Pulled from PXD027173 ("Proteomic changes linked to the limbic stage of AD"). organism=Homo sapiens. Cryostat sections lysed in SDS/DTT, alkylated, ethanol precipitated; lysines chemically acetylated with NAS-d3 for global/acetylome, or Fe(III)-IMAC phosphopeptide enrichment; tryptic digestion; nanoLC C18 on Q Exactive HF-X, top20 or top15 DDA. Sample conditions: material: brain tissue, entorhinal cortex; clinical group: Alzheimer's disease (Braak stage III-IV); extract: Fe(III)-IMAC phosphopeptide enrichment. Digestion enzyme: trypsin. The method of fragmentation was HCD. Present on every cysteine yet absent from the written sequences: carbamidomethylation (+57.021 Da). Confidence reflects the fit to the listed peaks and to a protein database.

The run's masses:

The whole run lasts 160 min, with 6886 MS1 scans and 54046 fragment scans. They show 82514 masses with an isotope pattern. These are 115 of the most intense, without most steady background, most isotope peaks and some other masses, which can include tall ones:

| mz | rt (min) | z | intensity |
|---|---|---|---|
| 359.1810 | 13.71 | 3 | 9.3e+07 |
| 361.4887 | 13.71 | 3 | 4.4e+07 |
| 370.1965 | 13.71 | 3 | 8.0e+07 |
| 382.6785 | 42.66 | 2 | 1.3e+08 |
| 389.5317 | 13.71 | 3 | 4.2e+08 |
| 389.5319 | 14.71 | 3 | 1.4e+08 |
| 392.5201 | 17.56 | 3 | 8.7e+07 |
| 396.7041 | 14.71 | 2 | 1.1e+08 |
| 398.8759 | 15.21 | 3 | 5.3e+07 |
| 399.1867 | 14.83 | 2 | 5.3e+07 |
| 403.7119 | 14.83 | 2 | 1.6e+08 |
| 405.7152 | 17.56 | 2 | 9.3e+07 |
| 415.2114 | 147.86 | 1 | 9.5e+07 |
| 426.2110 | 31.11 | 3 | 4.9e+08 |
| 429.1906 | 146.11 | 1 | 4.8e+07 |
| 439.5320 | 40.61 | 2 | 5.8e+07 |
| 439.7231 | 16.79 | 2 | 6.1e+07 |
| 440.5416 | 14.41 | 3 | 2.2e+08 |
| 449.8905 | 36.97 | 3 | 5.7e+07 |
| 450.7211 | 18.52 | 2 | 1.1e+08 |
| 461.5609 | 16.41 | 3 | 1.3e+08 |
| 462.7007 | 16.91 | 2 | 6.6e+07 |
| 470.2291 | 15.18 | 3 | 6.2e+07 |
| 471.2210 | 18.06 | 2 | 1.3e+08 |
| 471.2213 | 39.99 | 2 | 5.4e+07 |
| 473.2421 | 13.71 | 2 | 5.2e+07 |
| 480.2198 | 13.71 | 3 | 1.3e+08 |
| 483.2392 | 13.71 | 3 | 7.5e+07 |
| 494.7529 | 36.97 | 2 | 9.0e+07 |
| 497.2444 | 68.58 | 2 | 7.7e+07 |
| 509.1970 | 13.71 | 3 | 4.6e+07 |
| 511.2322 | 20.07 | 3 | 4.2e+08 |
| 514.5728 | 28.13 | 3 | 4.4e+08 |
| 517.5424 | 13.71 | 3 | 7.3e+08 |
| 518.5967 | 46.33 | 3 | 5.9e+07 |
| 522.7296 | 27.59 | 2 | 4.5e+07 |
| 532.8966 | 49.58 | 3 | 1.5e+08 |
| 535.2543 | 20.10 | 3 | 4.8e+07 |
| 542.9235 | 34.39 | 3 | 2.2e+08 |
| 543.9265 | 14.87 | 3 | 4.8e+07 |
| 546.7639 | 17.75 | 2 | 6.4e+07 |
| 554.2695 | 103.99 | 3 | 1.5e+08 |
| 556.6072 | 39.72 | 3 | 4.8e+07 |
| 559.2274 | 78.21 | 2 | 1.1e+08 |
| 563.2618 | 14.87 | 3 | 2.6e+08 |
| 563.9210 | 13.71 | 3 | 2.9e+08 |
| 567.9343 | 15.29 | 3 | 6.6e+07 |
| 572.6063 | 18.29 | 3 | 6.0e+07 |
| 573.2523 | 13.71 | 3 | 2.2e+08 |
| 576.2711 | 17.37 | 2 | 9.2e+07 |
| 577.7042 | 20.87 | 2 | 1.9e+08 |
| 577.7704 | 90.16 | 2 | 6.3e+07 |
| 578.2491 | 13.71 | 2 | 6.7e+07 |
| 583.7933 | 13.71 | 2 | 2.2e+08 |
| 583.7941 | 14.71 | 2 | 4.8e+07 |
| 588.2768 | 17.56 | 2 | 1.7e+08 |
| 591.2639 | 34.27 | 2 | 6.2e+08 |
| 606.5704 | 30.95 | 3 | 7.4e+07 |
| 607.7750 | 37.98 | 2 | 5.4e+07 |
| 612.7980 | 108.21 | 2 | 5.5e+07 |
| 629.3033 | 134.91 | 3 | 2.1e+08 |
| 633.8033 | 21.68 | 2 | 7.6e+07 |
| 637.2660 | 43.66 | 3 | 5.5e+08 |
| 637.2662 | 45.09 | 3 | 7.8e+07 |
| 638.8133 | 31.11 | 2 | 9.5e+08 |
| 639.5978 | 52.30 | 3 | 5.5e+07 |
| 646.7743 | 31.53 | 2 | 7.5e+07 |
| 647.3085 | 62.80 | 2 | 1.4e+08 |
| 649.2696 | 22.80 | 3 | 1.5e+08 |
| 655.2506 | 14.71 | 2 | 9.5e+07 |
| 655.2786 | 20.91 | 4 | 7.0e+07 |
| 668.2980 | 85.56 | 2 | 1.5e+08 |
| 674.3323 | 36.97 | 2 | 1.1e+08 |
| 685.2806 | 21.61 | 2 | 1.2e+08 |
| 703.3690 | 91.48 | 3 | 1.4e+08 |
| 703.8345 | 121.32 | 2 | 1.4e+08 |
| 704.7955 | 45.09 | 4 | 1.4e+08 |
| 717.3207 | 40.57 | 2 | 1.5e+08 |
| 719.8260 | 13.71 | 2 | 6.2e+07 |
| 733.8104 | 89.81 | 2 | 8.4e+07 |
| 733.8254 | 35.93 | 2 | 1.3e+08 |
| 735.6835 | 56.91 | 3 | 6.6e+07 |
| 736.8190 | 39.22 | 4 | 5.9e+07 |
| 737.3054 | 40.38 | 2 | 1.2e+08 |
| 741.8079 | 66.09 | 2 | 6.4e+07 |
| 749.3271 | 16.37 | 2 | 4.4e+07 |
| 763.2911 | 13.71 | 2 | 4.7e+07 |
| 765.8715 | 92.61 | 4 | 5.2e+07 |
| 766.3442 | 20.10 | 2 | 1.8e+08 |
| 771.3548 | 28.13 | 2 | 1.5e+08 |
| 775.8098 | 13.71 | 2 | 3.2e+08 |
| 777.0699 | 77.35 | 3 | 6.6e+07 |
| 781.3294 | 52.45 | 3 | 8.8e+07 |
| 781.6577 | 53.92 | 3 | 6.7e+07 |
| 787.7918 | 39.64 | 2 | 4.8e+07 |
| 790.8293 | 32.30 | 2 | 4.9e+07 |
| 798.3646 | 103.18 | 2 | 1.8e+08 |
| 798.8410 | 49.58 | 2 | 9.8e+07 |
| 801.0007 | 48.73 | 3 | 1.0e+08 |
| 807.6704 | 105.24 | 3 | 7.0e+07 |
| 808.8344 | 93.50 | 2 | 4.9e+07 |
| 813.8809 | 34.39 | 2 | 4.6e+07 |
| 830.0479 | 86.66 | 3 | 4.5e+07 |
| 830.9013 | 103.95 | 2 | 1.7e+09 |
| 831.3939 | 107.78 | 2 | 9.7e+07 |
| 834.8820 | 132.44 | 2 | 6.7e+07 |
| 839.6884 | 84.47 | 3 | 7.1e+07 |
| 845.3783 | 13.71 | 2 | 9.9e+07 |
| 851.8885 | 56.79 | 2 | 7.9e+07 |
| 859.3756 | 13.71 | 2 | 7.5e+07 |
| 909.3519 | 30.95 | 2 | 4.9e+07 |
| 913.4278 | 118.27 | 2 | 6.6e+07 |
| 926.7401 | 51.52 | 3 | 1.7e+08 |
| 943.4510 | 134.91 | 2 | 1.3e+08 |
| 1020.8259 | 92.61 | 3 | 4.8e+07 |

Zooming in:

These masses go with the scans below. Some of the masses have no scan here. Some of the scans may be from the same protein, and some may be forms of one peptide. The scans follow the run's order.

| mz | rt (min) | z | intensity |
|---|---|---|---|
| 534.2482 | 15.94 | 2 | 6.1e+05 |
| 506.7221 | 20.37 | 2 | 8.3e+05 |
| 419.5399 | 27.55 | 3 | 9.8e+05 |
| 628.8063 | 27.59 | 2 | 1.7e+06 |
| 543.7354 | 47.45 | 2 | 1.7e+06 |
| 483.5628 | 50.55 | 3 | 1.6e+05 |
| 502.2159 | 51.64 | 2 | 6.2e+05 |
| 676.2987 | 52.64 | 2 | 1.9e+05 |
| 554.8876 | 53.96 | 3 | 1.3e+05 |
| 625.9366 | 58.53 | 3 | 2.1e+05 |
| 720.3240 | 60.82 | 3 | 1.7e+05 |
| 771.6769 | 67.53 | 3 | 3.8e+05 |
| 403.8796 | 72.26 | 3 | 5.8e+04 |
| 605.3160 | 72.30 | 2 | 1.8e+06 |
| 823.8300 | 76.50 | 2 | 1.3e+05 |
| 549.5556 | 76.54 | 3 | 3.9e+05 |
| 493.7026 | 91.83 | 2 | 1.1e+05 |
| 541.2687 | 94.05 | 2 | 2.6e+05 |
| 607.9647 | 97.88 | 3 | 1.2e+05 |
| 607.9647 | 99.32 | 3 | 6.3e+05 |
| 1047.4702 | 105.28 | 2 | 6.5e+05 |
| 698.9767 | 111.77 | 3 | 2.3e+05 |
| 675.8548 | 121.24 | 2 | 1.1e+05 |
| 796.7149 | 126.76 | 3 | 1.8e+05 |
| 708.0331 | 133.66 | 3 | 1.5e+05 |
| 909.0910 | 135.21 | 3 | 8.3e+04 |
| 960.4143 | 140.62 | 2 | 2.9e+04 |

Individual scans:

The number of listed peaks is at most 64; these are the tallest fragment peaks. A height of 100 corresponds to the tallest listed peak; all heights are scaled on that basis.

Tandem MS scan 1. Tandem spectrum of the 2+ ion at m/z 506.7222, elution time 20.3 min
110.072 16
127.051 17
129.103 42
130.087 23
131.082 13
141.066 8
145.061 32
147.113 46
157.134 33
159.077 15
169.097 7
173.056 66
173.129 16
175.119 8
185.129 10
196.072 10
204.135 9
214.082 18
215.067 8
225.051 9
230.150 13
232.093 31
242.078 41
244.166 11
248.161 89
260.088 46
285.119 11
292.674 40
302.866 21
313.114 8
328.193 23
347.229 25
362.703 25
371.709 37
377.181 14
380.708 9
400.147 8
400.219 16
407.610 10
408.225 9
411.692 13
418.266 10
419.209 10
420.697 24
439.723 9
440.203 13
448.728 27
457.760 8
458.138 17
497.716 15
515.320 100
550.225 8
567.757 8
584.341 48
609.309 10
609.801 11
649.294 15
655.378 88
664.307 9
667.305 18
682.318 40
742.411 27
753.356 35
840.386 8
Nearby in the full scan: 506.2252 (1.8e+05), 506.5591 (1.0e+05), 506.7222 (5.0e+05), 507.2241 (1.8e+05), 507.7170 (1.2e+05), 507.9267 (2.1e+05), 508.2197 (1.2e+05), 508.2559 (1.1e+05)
Peak assignments: 515.320 [y5]; 248.161 [y2]; 655.378 [y7-H3PO4]; 173.056 [b2]; 584.341 [y6-H3PO4]; 260.088 [b3]; 147.113 [y1]; 129.103 [y1-H2O]; 242.078 [b3-H2O]; 682.318 [y6]; 292.674 [y6-H3PO4++]; 371.709 [y8-H3PO4++]; 753.356 [y7]; 145.061 [a2]; 232.093 [a3]; 742.411 [y8-H3PO4]; 347.229 [y3]; 420.697 [y8++]; 130.087 [y1-NH3]; 328.193 [y7-H3PO4++]; 667.305 [b8-H3PO4]; 400.219 [y9-H3PO4++]; 497.716 [parent-H2O++]; 159.077 [internal-SA]; 377.181 [y7++]; 131.082 [internal-SA-CO]; 440.203 [y9-H2O++]; 230.150 [y2-H2O]; 411.692 [y8-H2O++]; 418.266 [y4]; 664.307 [y6-H2O]; 840.386 [y8]; 313.114 [b4-H2O]; 400.147 [b5-H3PO4]; 141.066 [internal-SA-H2O]; 169.097 [internal-PA]
Putative peptide: DGSAS[Phospho]PAVTK (firm, 99%)
Protein: Intermembrane lipid transfer protein VPS13A (VPS13A, Q96RL7)

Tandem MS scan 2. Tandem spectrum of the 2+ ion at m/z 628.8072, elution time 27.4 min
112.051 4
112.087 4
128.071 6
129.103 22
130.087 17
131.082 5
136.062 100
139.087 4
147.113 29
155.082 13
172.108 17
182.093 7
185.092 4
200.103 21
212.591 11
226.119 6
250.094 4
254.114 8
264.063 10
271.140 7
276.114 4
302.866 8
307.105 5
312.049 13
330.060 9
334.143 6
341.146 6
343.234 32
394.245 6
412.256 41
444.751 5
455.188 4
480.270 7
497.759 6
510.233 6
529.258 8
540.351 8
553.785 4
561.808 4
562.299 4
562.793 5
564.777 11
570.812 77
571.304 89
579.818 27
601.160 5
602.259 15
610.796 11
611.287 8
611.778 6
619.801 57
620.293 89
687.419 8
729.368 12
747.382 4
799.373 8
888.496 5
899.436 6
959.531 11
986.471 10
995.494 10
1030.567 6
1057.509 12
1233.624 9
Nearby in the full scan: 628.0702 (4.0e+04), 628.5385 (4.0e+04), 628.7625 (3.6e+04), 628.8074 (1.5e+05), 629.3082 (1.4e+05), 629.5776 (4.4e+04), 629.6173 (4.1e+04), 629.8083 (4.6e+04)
Peak assignments: 620.293 [parent-NH3++]; 619.801 [parent-H2O++]; 147.113 [y1]; 579.818 [parent-H3PO4++]; 129.103 [y1-H2O]; 200.103 [b3]; 172.108 [a3]; 130.087 [y1-NH3]; 1057.509 [y10]; 564.777 [y11++]; 959.531 [y10-H3PO4]; 986.471 [y9]; 529.258 [y10++]; 271.140 [b4]; 182.093 [b3-H2O]; 480.270 [y10-H3PO4++]; 899.436 [y8]; 510.233 [internal-SKIT[Phospho]]; 1030.567 [y11-H3PO4]; 444.751 [y9-H3PO4++]; 888.496 [y9-H3PO4]
Putative peptide: AGAASKIT[Phospho]GAMAK (good, 85%)
Protein: Intermembrane lipid transfer protein VPS13A (VPS13A, Q96RL7)

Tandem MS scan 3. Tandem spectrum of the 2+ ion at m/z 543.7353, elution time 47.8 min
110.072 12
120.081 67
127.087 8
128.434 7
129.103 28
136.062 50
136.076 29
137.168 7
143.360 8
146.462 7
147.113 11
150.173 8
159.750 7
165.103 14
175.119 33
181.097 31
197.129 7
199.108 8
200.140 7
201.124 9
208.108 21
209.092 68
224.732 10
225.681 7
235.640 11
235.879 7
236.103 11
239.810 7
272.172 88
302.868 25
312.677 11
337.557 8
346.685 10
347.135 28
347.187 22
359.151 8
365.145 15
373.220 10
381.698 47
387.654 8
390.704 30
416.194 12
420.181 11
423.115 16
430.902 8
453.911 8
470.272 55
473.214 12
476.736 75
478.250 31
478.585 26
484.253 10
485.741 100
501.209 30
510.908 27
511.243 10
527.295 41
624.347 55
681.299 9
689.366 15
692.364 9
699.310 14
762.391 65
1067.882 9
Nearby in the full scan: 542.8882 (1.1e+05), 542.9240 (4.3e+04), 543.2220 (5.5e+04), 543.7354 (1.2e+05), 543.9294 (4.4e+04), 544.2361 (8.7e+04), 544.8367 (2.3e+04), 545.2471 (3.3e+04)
Peak assignments: 272.172 [y2]; 209.092 [b2]; 624.347 [y6]; 470.272 [y4]; 527.295 [y5]; 175.119 [y1]; 181.097 [a2]; 390.704 [y8-H3PO4++]; 347.187 [y7-H3PO4++]; 365.145 [b4-H3PO4]; 312.677 [y6++]; 373.220 [y3]
Putative peptide: [Gln->pyro-Glu]-QPSS[Phospho]PGPTPR (firm, 98%)
Protein: Alpha-1-syntrophin (SNTA1, Q13424)

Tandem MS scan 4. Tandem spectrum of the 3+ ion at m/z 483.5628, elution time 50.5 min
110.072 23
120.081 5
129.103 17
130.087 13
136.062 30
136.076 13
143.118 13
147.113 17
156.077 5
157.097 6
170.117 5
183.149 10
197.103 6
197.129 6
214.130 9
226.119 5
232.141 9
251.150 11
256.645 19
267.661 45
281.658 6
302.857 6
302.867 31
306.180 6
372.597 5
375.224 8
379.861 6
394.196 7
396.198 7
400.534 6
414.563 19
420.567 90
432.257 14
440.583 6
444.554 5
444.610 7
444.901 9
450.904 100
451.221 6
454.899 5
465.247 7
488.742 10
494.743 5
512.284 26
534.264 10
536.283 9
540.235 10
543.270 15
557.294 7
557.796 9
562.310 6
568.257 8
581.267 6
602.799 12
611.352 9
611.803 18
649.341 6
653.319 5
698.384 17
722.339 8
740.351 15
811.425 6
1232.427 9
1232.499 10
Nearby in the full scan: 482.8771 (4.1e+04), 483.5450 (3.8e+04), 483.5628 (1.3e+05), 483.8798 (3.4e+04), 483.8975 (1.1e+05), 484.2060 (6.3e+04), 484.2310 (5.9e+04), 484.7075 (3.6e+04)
Peak assignments: 450.904 [parent-H3PO4+++]; 512.284 [y4]; 110.072 [immonium H]; 256.645 [y4++]; 129.103 [y1-H2O]; 147.113 [y1]; 698.384 [y6]; 740.351 [b7-H3PO4]; 130.087 [y1-NH3]; 602.799 [b11-H3PO4++]; 488.742 [b9-H3PO4++]; 540.235 [b5-H3PO4]; 214.130 [b2]; 611.352 [y5]; 375.224 [y3]; 465.247 [internal-VHID]; 197.103 [b2-NH3]; 306.180 [y5++]; 653.319 [b6-H3PO4]
Putative peptide: GRPCS[Phospho]LSVHIDK (firm, 99%)
Protein: Alpha-1-syntrophin (SNTA1, Q13424)

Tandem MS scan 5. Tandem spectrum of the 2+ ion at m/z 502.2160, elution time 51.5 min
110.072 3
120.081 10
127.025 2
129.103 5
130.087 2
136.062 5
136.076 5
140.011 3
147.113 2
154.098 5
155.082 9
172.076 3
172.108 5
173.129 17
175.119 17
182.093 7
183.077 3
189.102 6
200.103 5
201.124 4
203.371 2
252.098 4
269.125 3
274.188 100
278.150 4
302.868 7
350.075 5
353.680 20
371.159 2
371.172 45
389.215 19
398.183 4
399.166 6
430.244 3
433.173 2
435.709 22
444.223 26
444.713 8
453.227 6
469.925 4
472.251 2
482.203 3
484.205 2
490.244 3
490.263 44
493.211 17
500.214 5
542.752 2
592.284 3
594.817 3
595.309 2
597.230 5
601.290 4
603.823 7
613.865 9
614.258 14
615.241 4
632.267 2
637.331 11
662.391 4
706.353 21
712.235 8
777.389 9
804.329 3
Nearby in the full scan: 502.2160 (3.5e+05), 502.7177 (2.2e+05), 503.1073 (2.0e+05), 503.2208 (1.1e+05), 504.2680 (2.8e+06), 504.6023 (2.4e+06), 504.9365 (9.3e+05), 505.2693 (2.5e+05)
Peak assignments: 274.188 [y2]; 490.263 [y4]; 706.353 [y6-H3PO4]; 353.680 [y6-H3PO4++]; 389.215 [y3]; 493.211 [parent-H2O++]; 175.119 [y1]; 637.331 [y5]; 120.081 [immonium F]; 777.389 [y7-H3PO4]; 712.235 [b6-H2O]; 182.093 [b2-H2O]; 453.227 [parent-H3PO4++]; 200.103 [b2]; 350.075 [b3-NH3]; 172.108 [a2]; 183.077 [b2-NH3]; 804.329 [y6]; 269.125 [b3-H3PO4]; 632.267 [b6-H3PO4]; 472.251 [y4-H2O]
Putative peptide: QAS[Phospho]FTDVR (firm, 99%)
Protein: Intermembrane lipid transfer protein VPS13A (VPS13A, Q96RL7)

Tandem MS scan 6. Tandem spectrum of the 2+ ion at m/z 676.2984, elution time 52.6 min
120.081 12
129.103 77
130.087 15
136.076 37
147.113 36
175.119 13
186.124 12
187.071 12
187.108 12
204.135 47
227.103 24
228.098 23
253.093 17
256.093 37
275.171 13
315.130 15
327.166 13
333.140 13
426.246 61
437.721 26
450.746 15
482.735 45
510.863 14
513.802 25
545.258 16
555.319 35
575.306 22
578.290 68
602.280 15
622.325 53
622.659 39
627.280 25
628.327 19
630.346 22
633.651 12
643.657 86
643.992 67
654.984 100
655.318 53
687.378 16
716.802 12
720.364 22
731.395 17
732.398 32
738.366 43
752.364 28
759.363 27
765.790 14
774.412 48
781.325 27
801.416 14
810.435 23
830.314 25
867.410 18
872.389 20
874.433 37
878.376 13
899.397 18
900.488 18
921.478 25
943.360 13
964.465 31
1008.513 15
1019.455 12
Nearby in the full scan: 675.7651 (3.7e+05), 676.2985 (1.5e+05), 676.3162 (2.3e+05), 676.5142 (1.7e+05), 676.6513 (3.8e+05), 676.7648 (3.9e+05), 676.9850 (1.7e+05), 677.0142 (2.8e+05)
Peak assignments: 774.412 [y8-H3PO4]; 921.478 [y9-H3PO4]; 228.098 [b3-H2O]; 872.389 [y8]; 687.378 [y7-H3PO4]; 1008.513 [y10-H3PO4]; 315.130 [b4-H2O]; 175.119 [y1]; 333.140 [b4]; 120.081 [immonium F]; 1019.455 [y9]
Putative peptide: SSASFST[Phospho]TAVSAR (speculative, 35%); SSASFSTTAVS[Phospho]AR (speculative, 25%); SSASFSTT[Phospho]AVSAR (speculative, 25%)
Protein: Syntaxin-binding protein 1 (STXBP1, P61764)

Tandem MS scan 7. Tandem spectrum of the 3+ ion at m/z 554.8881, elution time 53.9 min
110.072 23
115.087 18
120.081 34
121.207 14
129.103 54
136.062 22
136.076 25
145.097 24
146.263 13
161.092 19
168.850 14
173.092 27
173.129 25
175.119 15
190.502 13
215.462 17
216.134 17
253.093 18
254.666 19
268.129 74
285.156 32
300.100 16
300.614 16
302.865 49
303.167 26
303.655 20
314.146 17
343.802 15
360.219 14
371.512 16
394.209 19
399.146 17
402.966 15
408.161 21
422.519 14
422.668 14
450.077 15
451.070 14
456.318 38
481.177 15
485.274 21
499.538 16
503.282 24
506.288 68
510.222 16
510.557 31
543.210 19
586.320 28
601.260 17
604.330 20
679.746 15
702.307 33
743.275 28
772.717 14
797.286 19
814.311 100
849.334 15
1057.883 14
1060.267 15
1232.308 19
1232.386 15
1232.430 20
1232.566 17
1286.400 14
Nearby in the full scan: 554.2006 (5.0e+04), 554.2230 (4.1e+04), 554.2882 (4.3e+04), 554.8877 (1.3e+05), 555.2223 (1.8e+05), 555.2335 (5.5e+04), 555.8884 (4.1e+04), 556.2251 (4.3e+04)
Peak assignments: 814.311 [b7]; 129.103 [y1-H2O]; 120.081 [immonium F]; 702.307 [y6]; 743.275 [b6]; 303.167 [y3-H3PO4]; 503.282 [y5-H3PO4]; 110.072 [immonium H]; 604.330 [y6-H3PO4]; 797.286 [b7-NH3]; 399.146 [b7-NH3++]; 601.260 [y5]; 216.134 [y2-H3PO4]; 481.177 [b8++]
Putative peptide: DNDHFNAM[Oxidation]TSLSS[Phospho]K (fair, 70%); DNDHFNAM[Oxidation]TSLS[Phospho]SK (speculative, 20%)
Protein: Intermembrane lipid transfer protein VPS13A (VPS13A, Q96RL7)

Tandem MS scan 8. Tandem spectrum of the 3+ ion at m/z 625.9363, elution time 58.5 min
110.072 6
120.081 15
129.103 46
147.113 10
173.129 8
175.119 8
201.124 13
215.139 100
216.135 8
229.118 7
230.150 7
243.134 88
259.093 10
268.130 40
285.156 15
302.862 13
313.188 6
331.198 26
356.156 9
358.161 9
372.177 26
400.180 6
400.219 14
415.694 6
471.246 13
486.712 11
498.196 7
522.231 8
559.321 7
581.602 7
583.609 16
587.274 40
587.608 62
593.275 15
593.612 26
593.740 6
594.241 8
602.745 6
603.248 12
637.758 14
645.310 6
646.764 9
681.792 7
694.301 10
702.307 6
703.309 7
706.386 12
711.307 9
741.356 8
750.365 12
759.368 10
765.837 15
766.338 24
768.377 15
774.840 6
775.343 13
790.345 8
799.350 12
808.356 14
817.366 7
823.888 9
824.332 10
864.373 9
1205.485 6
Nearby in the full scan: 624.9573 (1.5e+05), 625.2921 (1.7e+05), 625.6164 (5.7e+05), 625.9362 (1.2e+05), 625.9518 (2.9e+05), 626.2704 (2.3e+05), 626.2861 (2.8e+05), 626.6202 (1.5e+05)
Peak assignments: 129.103 [y1-H2O]; 593.612 [parent-H3PO4+++ iso1]; 593.275 [parent-H3PO4+++]; 120.081 [immonium F]; 486.712 [b8++]; 147.113 [y1]; 356.156 [b6++]; 711.307 [b6]; 216.135 [y2-H3PO4]; 522.231 [b9++]; 230.150 [b2]; 681.792 [b12++]; 110.072 [immonium H]; 774.840 [y14-H3PO4++]; 702.307 [y6]
Putative peptide: TKDNDHFNAMTSLSS[Phospho]K (tentative, 60%); TKDNDHFNAMTSLS[Phospho]SK (speculative, 20%)
Protein: Intermembrane lipid transfer protein VPS13A (VPS13A, Q96RL7), if the peptide is right

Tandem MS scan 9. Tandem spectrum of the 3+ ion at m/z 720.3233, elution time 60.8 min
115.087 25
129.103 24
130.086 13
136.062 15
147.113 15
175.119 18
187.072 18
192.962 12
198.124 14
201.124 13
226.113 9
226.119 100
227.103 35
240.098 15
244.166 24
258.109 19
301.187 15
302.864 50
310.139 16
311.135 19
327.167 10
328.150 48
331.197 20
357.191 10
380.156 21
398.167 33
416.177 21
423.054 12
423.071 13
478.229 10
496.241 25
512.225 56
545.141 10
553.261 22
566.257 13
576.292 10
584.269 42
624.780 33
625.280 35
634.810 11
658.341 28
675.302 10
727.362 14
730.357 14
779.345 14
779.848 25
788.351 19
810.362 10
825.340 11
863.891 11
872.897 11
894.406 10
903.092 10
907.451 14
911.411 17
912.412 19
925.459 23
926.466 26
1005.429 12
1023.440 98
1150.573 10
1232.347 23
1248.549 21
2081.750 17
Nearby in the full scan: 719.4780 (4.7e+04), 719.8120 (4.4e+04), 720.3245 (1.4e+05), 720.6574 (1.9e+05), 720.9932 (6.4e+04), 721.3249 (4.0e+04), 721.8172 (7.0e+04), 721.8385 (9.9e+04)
Peak assignments: 226.119 [internal-PQ]; 1023.440 [y9]; 512.225 [y9++]; 328.150 [internal-PET]; 584.269 [b7]; 625.280 [y11++ iso1]; 227.103 [internal-PE]; 398.167 [b5-H2O]; 624.780 [y11++]; 658.341 [y6]; 926.466 [y9-H3PO4 iso1]; 496.241 [internal-PAPET]; 779.848 [y14-H2O++ iso1]; 129.103 [y1-H2O]; 244.166 [y2]; 925.459 [y9-H3PO4]; 553.261 [internal-PETPQ]; 1248.549 [y11]; 416.177 [b5]; 331.197 [y3]; 788.351 [y14++]; 311.135 [b4-H2O]; 912.412 [b10 iso1]; 258.109 [b3]; 187.072 [b2]; 911.411 [b10]; 310.139 [internal-PET-H2O]; 240.098 [b3-H2O]; 147.113 [y1]; 198.124 [internal-PQ-CO]; 779.345 [y14-H2O++]; 727.362 [y7-H3PO4]; 130.086 [y1-NH3]; 566.257 [b7-H2O]; 1005.429 [y9-H2O]; 863.891 [y16-NH3++]; 825.340 [y7]; 327.167 [internal-TPQ]; 675.302 [y12++]; 810.362 [b9]; 1150.573 [y11-H3PO4]
Putative peptide: EGAASPAPETPQPTS[Phospho]PETSPK (firm, 99%)
Protein: Coiled-coil domain-containing protein 9 (CCDC9, Q9Y3X0)

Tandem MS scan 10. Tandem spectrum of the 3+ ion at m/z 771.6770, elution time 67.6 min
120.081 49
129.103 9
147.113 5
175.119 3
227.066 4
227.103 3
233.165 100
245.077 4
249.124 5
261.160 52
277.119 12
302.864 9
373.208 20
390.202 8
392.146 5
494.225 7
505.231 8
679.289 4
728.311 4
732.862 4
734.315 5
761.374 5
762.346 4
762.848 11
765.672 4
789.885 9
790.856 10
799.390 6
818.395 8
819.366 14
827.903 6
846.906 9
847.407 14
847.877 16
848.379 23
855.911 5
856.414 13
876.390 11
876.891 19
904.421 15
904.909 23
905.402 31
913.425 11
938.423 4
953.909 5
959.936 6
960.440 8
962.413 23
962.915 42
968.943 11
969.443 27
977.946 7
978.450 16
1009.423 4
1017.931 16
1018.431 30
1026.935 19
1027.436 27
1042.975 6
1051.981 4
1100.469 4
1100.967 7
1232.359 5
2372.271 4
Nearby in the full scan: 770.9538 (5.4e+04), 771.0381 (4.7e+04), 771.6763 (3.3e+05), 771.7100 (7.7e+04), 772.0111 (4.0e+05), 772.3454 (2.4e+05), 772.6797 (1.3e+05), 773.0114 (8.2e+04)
Peak assignments: 233.165 [a2]; 261.160 [b2]; 120.081 [immonium F]; 962.915 [y22++ iso1]; 1018.431 [y23-H2O++ iso1]; 1027.436 [y23++ iso1]; 962.413 [y22++]; 848.379 [y19++ iso1]; 373.208 [y3]; 1026.935 [y23++]; 876.891 [y20++ iso1]; 847.877 [y19++]; 978.450 [y23-H3PO4++ iso1]; 1017.931 [y23-H2O++]; 819.366 [y18++]; 277.119 [internal-FE]; 913.425 [y22-H3PO4++]; 876.390 [y20++]; 790.856 [y17++]; 129.103 [y1-H2O]; 505.231 [b4]; 390.202 [b3]; 977.946 [y23-H3PO4++]; 1100.967 [y24++ iso1]; 953.909 [y22-NH3++]; 249.124 [internal-FE-CO]; 392.146 [internal-FED]; 147.113 [y1]; 855.911 [y21-H3PO4++]; 1100.469 [y24++]; 728.311 [b18-NH3++]; 938.423 [y8]; 227.066 [internal-ED-H2O]; 765.672 [parent-H2O+++]; 245.077 [internal-ED]; 762.346 [y16++]; 227.103 [internal-PE]
Putative peptide: LFEDGGGGGGGSGGGGRPTLSS[Phospho]PEK (fair, 70%); LFEDGGGGGGGSGGGGRPTLS[Phospho]SPEK (speculative, 20%); LFEDGGGGGGGSGGGGRPT[Phospho]LSSPEK (speculative, 5%)
Protein: SLIT and NTRK-like protein 3 (SLITRK3, O94933)

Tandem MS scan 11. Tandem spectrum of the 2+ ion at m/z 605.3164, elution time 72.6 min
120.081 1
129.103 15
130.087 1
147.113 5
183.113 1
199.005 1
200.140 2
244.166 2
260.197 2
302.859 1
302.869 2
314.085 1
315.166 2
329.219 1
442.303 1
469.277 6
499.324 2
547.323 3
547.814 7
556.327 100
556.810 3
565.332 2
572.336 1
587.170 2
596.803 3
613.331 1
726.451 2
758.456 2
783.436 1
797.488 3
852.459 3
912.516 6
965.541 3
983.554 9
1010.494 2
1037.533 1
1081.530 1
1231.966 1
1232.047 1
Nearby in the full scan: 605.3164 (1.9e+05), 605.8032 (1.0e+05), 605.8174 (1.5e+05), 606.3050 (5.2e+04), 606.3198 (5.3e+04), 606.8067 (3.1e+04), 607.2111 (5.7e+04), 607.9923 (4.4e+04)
Peak assignments: 556.327 [parent-H3PO4++]; 129.103 [y1-H2O]; 983.554 [y11-H3PO4]; 912.516 [y10-H3PO4]; 147.113 [y1]; 797.488 [y9-H3PO4]; 965.541 [b11-H3PO4]; 852.459 [b10-H3PO4]; 596.803 [parent-NH3++]; 315.166 [b3]; 726.451 [y8-H3PO4]; 260.197 [y2]; 499.324 [y5-H3PO4]; 200.140 [b2]; 1010.494 [y10]; 613.331 [b7]; 183.113 [b2-NH3]; 329.219 [y3-H3PO4]; 130.087 [y1-NH3]; 783.436 [b9]; 1081.530 [y11]; 442.303 [y4-H3PO4]
Putative peptide: KADAGGLGIS[Phospho]IK (firm, 99%)
Protein: Alpha-1-syntrophin (SNTA1, Q13424)

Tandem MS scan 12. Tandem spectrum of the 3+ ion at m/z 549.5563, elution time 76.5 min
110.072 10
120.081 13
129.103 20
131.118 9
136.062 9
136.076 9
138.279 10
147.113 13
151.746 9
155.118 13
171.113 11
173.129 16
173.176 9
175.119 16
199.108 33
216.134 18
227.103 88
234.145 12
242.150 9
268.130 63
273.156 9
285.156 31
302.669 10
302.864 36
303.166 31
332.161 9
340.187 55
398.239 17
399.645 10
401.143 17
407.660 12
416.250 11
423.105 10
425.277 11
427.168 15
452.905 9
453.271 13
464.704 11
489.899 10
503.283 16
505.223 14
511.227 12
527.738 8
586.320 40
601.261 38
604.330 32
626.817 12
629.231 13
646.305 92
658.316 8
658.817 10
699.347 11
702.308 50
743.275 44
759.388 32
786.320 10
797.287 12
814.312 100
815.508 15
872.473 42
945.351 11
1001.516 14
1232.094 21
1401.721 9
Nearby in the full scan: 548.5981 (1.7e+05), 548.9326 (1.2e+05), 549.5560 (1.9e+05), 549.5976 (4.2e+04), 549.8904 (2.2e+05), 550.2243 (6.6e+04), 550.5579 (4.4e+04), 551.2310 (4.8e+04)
Peak assignments: 814.312 [b7]; 702.308 [y6]; 743.275 [b6]; 601.261 [y5]; 604.330 [y6-H3PO4]; 303.166 [y3-H3PO4]; 129.103 [y1-H2O]; 216.134 [y2-H2O]; 401.143 [y3]; 503.283 [y5-H3PO4]; 120.081 [immonium F]; 147.113 [y1]; 629.231 [b5]; 797.287 [b7-NH3]; 407.660 [b7++]; 234.145 [y2]; 945.351 [b8]; 416.250 [y4-H3PO4]; 302.669 [y6-H3PO4++]; 110.072 [immonium H]; 786.320 [a7]
Putative peptide: DNDHFNAMTSLS[Phospho]SK (good, 85%); DNDHFNAMTSLSS[Phospho]K (speculative, 10%)
Protein: Intermembrane lipid transfer protein VPS13A (VPS13A, Q96RL7)

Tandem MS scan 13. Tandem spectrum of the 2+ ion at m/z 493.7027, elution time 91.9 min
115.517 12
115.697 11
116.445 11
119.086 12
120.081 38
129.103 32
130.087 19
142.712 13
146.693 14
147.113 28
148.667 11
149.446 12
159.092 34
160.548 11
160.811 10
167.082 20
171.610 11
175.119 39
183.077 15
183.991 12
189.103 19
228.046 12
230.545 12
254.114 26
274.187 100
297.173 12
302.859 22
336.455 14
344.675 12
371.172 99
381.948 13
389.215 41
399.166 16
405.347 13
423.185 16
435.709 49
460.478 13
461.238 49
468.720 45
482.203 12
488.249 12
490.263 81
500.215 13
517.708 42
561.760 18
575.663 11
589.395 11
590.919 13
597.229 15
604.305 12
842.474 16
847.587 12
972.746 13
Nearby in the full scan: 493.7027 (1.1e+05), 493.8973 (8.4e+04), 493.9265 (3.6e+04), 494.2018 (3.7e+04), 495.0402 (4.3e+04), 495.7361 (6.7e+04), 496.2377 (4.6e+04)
Compared with scan 5, the neutral mass is about 17.03 Da lighter. Shared peaks include that scan's y1, y2, y3 and y4. Shifted by that mass: that scan's b2 to 183.077.
Peak assignments: 274.187 [y2]; 490.263 [y4]; 389.215 [y3]; 175.119 [y1]; 120.081 [immonium F]; 399.166 [b4-H3PO4]; 183.077 [b2]; 500.215 [b5-H3PO4]
Putative peptide: [Gln->pyro-Glu]-QAS[Phospho]FTDVR (firm, 99%)
Protein: Intermembrane lipid transfer protein VPS13A (VPS13A, Q96RL7)

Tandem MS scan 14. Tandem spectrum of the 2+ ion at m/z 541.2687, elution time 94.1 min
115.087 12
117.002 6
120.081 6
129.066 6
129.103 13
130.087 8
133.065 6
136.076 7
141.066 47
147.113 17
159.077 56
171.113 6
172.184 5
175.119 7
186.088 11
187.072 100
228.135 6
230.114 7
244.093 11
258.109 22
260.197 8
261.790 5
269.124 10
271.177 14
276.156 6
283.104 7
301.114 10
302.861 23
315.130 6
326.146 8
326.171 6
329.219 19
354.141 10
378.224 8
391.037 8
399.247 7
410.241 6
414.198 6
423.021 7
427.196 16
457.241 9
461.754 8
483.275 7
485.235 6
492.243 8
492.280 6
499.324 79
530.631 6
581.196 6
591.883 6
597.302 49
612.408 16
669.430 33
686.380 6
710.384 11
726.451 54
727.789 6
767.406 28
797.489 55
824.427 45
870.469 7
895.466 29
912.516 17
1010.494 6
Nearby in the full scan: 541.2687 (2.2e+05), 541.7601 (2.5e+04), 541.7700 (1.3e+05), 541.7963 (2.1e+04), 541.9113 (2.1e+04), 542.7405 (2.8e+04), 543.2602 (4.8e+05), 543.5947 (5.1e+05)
Against scan 11, this peptide measures about 128.10 Da lighter. Shared peaks include that scan's y1, y2 and y10. Moved by the same mass: that scan's b3 to 187.072 (b2 here), b7 to 485.235 (b6 here).
Peak assignments: 187.072 [b2]; 499.324 [y5-H3PO4]; 159.077 [a2]; 797.489 [y9-H3PO4]; 726.451 [y8-H3PO4]; 597.302 [y5]; 824.427 [y8]; 669.430 [y7-H3PO4]; 895.466 [y9]; 767.406 [y7]; 258.109 [b3]; 329.219 [y3-H3PO4]; 912.516 [y10-H3PO4]; 147.113 [y1]; 612.408 [y6-H3PO4]; 427.196 [y3]; 129.103 [y1-H2O]; 244.093 [internal-DAG]; 186.088 [internal-AGG]; 710.384 [y6]; 354.141 [b5-H2O]; 301.114 [internal-DAGG]; 457.241 [a6]; 130.087 [y1-NH3]; 260.197 [y2]; 230.114 [a3]; 399.247 [y9-H3PO4++]; 129.066 [internal-AG]; 492.280 [parent-H3PO4++]; 485.235 [b6]; 228.135 [internal-GGL]; 315.130 [b4]; 171.113 [internal-GL]; 1010.494 [y10]
Putative peptide: ADAGGLGIS[Phospho]IK (firm, 99%)
Protein: Alpha-1-syntrophin (SNTA1, Q13424)

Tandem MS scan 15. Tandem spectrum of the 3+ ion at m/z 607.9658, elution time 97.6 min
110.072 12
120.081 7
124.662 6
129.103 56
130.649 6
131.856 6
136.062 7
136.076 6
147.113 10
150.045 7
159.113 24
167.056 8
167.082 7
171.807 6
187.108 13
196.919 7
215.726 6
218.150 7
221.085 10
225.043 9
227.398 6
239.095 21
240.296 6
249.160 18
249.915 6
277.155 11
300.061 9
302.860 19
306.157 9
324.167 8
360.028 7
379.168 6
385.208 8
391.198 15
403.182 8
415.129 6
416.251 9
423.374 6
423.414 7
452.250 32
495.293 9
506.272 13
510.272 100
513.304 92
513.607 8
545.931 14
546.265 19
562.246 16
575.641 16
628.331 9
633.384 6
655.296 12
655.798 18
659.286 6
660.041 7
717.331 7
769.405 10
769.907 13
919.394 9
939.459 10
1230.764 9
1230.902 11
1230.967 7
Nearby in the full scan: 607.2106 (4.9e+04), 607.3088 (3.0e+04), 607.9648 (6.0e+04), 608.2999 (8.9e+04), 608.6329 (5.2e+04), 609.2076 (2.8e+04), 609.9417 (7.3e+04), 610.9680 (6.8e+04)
Peak assignments: 513.304 [y5]; 129.103 [y1-H2O]; 452.250 [y8++]; 159.113 [a2]; 546.265 [y14+++ iso1]; 655.798 [b11++ iso1]; 391.198 [internal-DFK]; 545.931 [y14+++]; 187.108 [b2]; 769.907 [y14-H3PO4++ iso1]; 506.272 [b5-H3PO4]; 110.072 [immonium H]; 655.296 [b11++]; 769.405 [y14-H3PO4++]; 147.113 [y1]; 919.394 [b8]; 416.251 [y4]; 306.157 [b3-H2O]; 495.293 [y5-H2O]; 628.331 [y6]; 324.167 [b3]; 120.081 [immonium F]; 218.150 [y2]; 717.331 [b6]
Putative peptide: SVHS[Phospho]LISDFKDPPTAK (good, 90%); SVHSLIS[Phospho]DFKDPPTAK (speculative, 10%)
Protein: Syntaxin-binding protein 1 (STXBP1, P61764)

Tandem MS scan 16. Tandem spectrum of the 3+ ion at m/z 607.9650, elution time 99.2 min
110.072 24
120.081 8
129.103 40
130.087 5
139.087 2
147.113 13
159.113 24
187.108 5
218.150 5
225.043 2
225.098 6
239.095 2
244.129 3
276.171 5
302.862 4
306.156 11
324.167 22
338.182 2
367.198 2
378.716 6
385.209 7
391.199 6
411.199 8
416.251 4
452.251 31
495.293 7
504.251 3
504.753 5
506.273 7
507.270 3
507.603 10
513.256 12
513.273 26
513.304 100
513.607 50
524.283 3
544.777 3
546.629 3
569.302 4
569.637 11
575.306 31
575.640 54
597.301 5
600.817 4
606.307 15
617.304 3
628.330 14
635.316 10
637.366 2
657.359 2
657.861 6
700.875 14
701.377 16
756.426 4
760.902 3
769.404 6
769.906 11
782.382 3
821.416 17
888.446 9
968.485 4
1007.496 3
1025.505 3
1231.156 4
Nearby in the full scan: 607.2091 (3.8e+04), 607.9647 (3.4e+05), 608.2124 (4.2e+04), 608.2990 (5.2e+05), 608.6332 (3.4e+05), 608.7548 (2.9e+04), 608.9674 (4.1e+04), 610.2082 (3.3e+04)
The same precursor as scan 15, but 2 min later. A modification may sit on another residue here, which would move the fragments between the two sites. Recurring here: scan 15's b2, b3, y1, y2, y4, y5, y6 and y8++.
Peak assignments: 513.304 [y5]; 575.640 [parent-H3PO4+++ iso1]; 129.103 [y1-H2O]; 575.306 [parent-H3PO4+++]; 452.251 [y8++]; 159.113 [a2]; 110.072 [immonium H]; 324.167 [b3]; 821.416 [b8-H3PO4]; 701.377 [y13-H3PO4++ iso1]; 606.307 [b11-H3PO4++]; 628.330 [y6]; 700.875 [y13-H3PO4++]; 147.113 [y1]; 769.906 [y14-H3PO4++ iso1]; 306.156 [b3-H2O]; 411.199 [b4]; 120.081 [immonium F]; 495.293 [y5-H2O]; 506.273 [b5-H2O]; 769.404 [y14-H3PO4++]; 378.716 [y7++]; 225.098 [internal-HS]; 391.199 [internal-DFK]; 187.108 [b2]; 130.087 [y1-NH3]; 218.150 [y2]; 276.171 [internal-FK]; 968.485 [b9-H3PO4]; 756.426 [y7]; 416.251 [y4]; 600.817 [y11-H3PO4++]; 524.283 [b5]; 244.129 [internal-KD]; 338.182 [internal-HSL]; 657.359 [y12-H3PO4++]; 367.198 [internal-PPTA]; 637.366 [b6]
Putative peptide: SVHSLIS[Phospho]DFKDPPTAK (firm, 99%)
Protein: Syntaxin-binding protein 1 (STXBP1, P61764)

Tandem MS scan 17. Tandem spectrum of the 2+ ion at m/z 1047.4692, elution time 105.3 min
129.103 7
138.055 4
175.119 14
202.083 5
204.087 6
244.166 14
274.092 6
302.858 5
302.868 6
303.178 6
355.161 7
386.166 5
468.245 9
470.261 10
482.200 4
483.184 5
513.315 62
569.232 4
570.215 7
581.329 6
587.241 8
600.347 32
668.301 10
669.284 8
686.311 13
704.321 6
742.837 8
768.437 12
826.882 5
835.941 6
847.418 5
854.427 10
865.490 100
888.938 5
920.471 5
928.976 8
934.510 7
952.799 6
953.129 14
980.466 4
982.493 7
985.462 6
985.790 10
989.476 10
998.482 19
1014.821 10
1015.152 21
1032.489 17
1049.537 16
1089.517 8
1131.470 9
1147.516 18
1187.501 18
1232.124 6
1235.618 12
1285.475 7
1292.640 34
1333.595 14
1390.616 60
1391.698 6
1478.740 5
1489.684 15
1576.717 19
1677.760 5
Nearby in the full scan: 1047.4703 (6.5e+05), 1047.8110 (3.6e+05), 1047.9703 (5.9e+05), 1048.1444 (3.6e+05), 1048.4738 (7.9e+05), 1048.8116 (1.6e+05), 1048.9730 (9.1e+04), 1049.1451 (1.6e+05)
Peak assignments: 865.490 [y8]; 513.315 [y4]; 1390.616 [y12]; 1292.640 [y12-H3PO4]; 600.347 [y5]; 1576.717 [y14]; 998.482 [parent-H3PO4++]; 1147.516 [y10]; 1032.489 [y9]; 1049.537 [y10-H3PO4]; 1489.684 [y13]; 175.119 [y1]; 1333.595 [y11]; 686.311 [b8-H2O]; 768.437 [y7]; 1235.618 [y11-H3PO4]; 1131.470 [b12-H3PO4]; 587.241 [b7-H2O]; 934.510 [y9-H3PO4]; 704.321 [b8]; 1391.698 [y13-H3PO4]; 303.178 [y2]; 202.083 [b2]; 1677.760 [y15]; 847.418 [y17-H3PO4++]; 1478.740 [y14-H3PO4]
Putative peptide: NSTGGTSVGWDS[Phospho]PPASPLQR (firm, 99%)
Protein: Alpha-1-syntrophin (SNTA1, Q13424)

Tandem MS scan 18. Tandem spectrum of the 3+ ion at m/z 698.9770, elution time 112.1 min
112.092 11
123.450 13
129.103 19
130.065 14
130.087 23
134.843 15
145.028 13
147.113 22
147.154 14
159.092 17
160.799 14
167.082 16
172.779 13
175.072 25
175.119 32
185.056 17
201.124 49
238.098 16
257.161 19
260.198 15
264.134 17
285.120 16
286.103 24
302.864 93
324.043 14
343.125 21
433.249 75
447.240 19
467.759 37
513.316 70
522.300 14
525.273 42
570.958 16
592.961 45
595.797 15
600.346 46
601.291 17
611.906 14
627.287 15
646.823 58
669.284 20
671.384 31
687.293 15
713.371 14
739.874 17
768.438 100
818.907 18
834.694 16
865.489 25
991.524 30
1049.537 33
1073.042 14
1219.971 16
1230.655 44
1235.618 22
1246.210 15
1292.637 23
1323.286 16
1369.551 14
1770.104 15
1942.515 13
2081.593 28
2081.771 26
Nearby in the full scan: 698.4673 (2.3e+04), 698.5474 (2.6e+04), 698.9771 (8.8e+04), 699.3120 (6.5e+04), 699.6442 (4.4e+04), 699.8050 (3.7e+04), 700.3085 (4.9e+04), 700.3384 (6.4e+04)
Peak assignments: 768.438 [y7]; 433.249 [y8++]; 513.316 [y4]; 646.823 [y12-H3PO4++]; 600.346 [y5]; 525.273 [y10-H3PO4++]; 467.759 [y9-H3PO4++]; 1049.537 [y10-H3PO4]; 175.119 [y1]; 671.384 [y6]; 865.489 [y8]; 286.103 [b3-NH3]; 1292.637 [y12-H3PO4]; 1235.618 [y11-H3PO4]; 343.125 [b4-NH3]; 257.161 [y4++]; 818.907 [y16-H3PO4++]; 185.056 [b2-NH3]; 739.874 [y14-H3PO4++]; 159.092 [immonium W]; 285.120 [b3-H2O]; 687.293 [b8-NH3]
Putative peptide: NSTGGTSVGWDS[Phospho]PPASPLQR via the M+1 peak (good, 90%)
Protein: Alpha-1-syntrophin (SNTA1, Q13424)

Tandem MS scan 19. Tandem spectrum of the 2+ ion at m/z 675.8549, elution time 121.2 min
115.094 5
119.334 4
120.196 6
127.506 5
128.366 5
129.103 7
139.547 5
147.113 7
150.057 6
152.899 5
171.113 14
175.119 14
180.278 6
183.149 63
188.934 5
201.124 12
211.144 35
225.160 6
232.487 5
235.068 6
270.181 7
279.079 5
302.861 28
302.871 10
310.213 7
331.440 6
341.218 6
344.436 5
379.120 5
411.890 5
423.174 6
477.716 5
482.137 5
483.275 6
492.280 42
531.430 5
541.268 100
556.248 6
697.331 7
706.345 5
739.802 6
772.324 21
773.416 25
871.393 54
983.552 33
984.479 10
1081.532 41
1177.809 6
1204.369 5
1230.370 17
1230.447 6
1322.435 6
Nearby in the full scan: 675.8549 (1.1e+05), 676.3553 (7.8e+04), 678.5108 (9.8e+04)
Peak assignments: 541.268 [y9++]; 183.149 [internal-PI-CO]; 871.393 [y7]; 492.280 [y9-H3PO4++]; 1081.532 [y9]; 211.144 [internal-PI]; 983.552 [y9-H3PO4]; 773.416 [y7-H3PO4]; 772.324 [y6]; 175.119 [y1]; 171.113 [b2]; 201.124 [internal-VT]; 984.479 [y8]; 310.213 [internal-VPI]; 270.181 [b3]; 556.248 [y4]
Putative peptide: LGVPIVTDS[Phospho]TLR (fair, 75%); LGVPIVTDST[Phospho]LR (speculative, 20%)
Protein: Syntaxin-binding protein 1 (STXBP1, P61764)

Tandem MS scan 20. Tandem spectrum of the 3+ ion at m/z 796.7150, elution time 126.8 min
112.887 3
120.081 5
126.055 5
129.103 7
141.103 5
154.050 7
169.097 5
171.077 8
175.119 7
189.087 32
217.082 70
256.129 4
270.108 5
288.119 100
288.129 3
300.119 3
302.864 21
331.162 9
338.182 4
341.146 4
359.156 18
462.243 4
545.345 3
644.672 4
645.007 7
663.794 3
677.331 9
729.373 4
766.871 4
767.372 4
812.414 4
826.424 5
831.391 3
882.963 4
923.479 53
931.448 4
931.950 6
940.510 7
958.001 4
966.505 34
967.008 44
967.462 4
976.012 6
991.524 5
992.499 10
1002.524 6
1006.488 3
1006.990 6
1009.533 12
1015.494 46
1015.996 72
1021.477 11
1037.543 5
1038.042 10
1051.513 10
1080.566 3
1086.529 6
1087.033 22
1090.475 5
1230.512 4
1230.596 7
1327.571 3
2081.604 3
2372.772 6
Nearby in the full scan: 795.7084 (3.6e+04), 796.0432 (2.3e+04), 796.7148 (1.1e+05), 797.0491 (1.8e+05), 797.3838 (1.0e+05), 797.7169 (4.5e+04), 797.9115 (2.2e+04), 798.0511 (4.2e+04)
Peak assignments: 288.119 [b3]; 1015.996 [y18++ iso1]; 217.082 [b2]; 923.479 [y7]; 1015.494 [y18++]; 967.008 [y18-H3PO4++ iso1]; 966.505 [y18-H3PO4++]; 189.087 [a2]; 359.156 [b4]; 992.499 [y8-H3PO4]; 1038.042 [y20-H3PO4++ iso1]; 331.162 [a4]; 175.119 [y1]; 1086.529 [y20++]; 1006.990 [y18-H2O++ iso1]; 931.950 [y16++ iso1]; 270.108 [b3-H2O]; 1037.543 [y20-H3PO4++]; 826.424 [y6]; 169.097 [internal-AP]; 120.081 [immonium F]; 141.103 [internal-AP-CO]; 1090.475 [y8]; 931.448 [y16++]; 462.243 [y7++]; 256.129 [internal-PAS]; 767.372 [y13++ iso1]; 338.182 [y2]; 729.373 [y5]; 766.871 [y13++]; 341.146 [b4-H2O]; 831.391 [y14++]; 1006.488 [y18-H2O++]
Putative peptide: SEAAPASLEGGSLKS[Phospho]PPPFFYR (firm, 99%)
Protein: Protein phosphatase Slingshot homolog 1 (SSH1, Q8WYL5)

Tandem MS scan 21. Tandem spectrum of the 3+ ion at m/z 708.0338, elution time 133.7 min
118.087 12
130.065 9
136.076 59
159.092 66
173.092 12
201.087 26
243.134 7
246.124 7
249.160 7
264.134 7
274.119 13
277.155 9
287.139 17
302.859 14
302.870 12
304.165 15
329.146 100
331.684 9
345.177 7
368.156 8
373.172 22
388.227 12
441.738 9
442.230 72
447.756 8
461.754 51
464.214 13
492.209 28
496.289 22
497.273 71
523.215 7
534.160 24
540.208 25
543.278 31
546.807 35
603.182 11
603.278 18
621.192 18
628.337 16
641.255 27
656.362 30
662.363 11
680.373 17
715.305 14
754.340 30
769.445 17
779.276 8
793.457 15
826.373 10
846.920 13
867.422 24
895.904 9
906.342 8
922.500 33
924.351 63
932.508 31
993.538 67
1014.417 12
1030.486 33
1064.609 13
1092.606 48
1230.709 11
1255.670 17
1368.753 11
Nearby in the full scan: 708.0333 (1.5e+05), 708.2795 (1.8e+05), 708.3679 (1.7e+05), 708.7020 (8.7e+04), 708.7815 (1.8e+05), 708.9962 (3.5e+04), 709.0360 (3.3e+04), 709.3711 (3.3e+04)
Peak assignments: 442.230 [y4-H3PO4]; 497.273 [b9++]; 993.538 [b9]; 136.076 [immonium Y]; 461.754 [b8++]; 1092.606 [b10]; 546.807 [b10++]; 922.500 [b8]; 1030.486 [y8]; 543.278 [y5-H3PO4]; 932.508 [y8-H3PO4]; 754.340 [y6]; 656.362 [y6-H3PO4]; 641.255 [y5]; 201.087 [internal-EA]; 540.208 [y4]; 867.422 [y7]; 496.289 [b4]; 769.445 [y7-H3PO4]; 1255.670 [b11]; 680.373 [b6]; 628.337 [b11++]; 793.457 [b7]; 1064.609 [a10]; 173.092 [y3-H3PO4++]; 388.227 [b7-H2O++]; 662.363 [b6-H2O]; 1368.753 [b12]; 331.684 [b6-H2O++]; 277.155 [internal-YL]; 249.160 [internal-YL-CO]; 243.134 [internal-LE]; 345.177 [y3-H3PO4]
Putative peptide: REPLPSLEAVYLITPS[Phospho]EK (firm, 99%)
Protein: Syntaxin-binding protein 1 (STXBP1, P61764)

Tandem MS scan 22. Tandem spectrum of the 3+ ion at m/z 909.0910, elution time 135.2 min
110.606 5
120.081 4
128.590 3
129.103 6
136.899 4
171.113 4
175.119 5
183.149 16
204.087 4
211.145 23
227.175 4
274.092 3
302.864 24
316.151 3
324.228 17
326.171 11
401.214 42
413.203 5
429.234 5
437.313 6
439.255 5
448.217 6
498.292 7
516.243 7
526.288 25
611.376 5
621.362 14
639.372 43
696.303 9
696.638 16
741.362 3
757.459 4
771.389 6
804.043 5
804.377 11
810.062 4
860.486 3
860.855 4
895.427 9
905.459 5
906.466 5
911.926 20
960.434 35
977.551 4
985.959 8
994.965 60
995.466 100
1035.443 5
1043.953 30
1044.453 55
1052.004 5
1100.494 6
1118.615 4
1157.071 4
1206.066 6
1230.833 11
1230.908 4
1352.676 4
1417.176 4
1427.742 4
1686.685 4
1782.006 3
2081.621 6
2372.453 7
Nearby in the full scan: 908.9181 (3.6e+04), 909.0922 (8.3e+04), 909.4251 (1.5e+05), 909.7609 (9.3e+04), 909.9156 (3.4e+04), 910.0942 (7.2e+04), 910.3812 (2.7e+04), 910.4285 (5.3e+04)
Peak assignments: 995.466 [y18-H3PO4++ iso1]; 994.965 [y18-H3PO4++]; 1044.453 [y18++ iso1]; 639.372 [b6]; 401.214 [y3]; 1043.953 [y18++]; 526.288 [b5]; 911.926 [y16++]; 324.228 [internal-PLL]; 621.362 [b6-H2O]; 804.377 [y21+++ iso1]; 326.171 [internal-DPL]; 895.427 [y7]; 516.243 [y4]; 498.292 [a5]; 448.217 [y7++]; 1100.494 [y19++]; 413.203 [b4]; 1035.443 [y18-NH3++]; 804.043 [y21+++]; 175.119 [y1]; 611.376 [a6]; 439.255 [internal-DPLL]; 1352.676 [y12]; 741.362 [y13++]; 316.151 [b3]
Putative peptide: LSDPLLPS[Phospho]PEDETGSLVHLEDPER (good, 90%)
Protein: Protein phosphatase Slingshot homolog 1 (SSH1, Q8WYL5)

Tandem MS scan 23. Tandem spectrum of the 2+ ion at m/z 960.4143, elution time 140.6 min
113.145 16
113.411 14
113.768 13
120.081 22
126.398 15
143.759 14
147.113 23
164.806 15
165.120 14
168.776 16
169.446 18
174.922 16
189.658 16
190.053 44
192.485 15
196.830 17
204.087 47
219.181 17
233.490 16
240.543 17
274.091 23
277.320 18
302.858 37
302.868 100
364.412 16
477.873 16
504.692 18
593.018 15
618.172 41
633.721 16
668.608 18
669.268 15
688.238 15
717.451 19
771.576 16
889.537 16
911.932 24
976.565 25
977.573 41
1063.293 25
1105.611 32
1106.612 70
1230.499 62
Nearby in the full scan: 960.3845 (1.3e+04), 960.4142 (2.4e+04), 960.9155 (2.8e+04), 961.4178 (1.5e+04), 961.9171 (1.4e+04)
Peak assignments: 190.053 [b1]; 618.172 [b5-H3PO4]; 1105.611 [y11]; 976.565 [y10]; 147.113 [y1]; 717.451 [y7]; 889.537 [y9]
Putative peptide: [Acetyl]-M[Oxidation]DDS[Phospho]EVESTASILASVK (good, 90%)
Protein: Catenin delta-1 (CTNND1, O60716)

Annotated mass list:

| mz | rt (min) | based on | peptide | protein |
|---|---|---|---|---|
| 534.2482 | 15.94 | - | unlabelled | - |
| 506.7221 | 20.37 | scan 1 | DGSAS[Phospho]PAVTK | VPS13A |
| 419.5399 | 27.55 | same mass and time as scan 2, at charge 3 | AGAASKIT[Phospho]GAMAK | VPS13A |
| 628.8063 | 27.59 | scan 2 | AGAASKIT[Phospho]GAMAK | VPS13A |
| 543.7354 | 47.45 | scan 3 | [Gln->pyro-Glu]-QPSS[Phospho]PGPTPR | SNTA1 |
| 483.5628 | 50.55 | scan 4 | GRPCS[Phospho]LSVHIDK | SNTA1 |
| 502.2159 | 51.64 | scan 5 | QAS[Phospho]FTDVR | VPS13A |
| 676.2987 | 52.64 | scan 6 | SSASFST[Phospho]TAVSAR (site uncertain) | STXBP1 |
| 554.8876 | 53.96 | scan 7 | DNDHFNAM[Oxidation]TSLSS[Phospho]K (site uncertain) | VPS13A |
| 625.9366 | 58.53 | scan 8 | TKDNDHFNAMTSLSS[Phospho]K (uncertain) | VPS13A, if the peptide is right |
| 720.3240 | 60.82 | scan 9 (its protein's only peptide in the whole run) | EGAASPAPETPQPTS[Phospho]PETSPK | CCDC9 (rests on one peptide) |
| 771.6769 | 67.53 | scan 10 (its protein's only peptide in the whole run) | LFEDGGGGGGGSGGGGRPTLSS[Phospho]PEK (site uncertain) | SLITRK3 (rests on one peptide) |
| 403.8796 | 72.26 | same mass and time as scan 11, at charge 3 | KADAGGLGIS[Phospho]IK | SNTA1 |
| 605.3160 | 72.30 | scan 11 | KADAGGLGIS[Phospho]IK | SNTA1 |
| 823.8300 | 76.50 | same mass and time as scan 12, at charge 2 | DNDHFNAMTSLS[Phospho]SK (site uncertain) | VPS13A |
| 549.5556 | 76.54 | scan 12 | DNDHFNAMTSLS[Phospho]SK (site uncertain) | VPS13A |
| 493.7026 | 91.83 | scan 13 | [Gln->pyro-Glu]-QAS[Phospho]FTDVR | VPS13A |
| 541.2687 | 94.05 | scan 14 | ADAGGLGIS[Phospho]IK | SNTA1 |
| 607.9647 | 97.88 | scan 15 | SVHS[Phospho]LISDFKDPPTAK (site uncertain) | STXBP1 |
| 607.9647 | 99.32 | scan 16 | SVHSLIS[Phospho]DFKDPPTAK | STXBP1 |
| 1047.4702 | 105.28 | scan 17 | NSTGGTSVGWDS[Phospho]PPASPLQR | SNTA1 |
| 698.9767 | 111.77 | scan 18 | NSTGGTSVGWDS[Phospho]PPASPLQR via the M+1 peak | SNTA1 |
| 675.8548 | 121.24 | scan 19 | LGVPIVTDS[Phospho]TLR (site uncertain) | STXBP1 |
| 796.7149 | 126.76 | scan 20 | SEAAPASLEGGSLKS[Phospho]PPPFFYR | SSH1 |
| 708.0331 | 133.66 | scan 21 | REPLPSLEAVYLITPS[Phospho]EK | STXBP1 |
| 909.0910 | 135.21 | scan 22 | LSDPLLPS[Phospho]PEDETGSLVHLEDPER | SSH1 |
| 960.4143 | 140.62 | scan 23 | [Acetyl]-M[Oxidation]DDS[Phospho]EVESTASILASVK | CTNND1 |

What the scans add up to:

- Scans 1, 2, 5, 7, 12 and 13: 4 peptides of Intermembrane lipid transfer protein VPS13A (VPS13A, Q96RL7). These scans cover residues 1344-1353, 1414-1421, 1924-1937 and 2918-2930 of its 3174 residues. Scan 8 may belong here too.
- Scans 3, 4, 11, 14, 17 and 18: 5 peptides of Alpha-1-syntrophin (SNTA1, Q13424). These scans cover residues 92-103, 178-207 and 418-429 of its 505 residues.
- Scans 6, 15, 16, 19 and 21: 4 peptides of Syntaxin-binding protein 1 (STXBP1, P61764). These scans cover residues 65-98, 446-457 and 506-518 of its 594 residues.
- Scans 20 and 22: 2 peptides of Protein phosphatase Slingshot homolog 1 (SSH1, Q8WYL5). These scans cover residues 514-537 and 883-904 of its 1049 residues.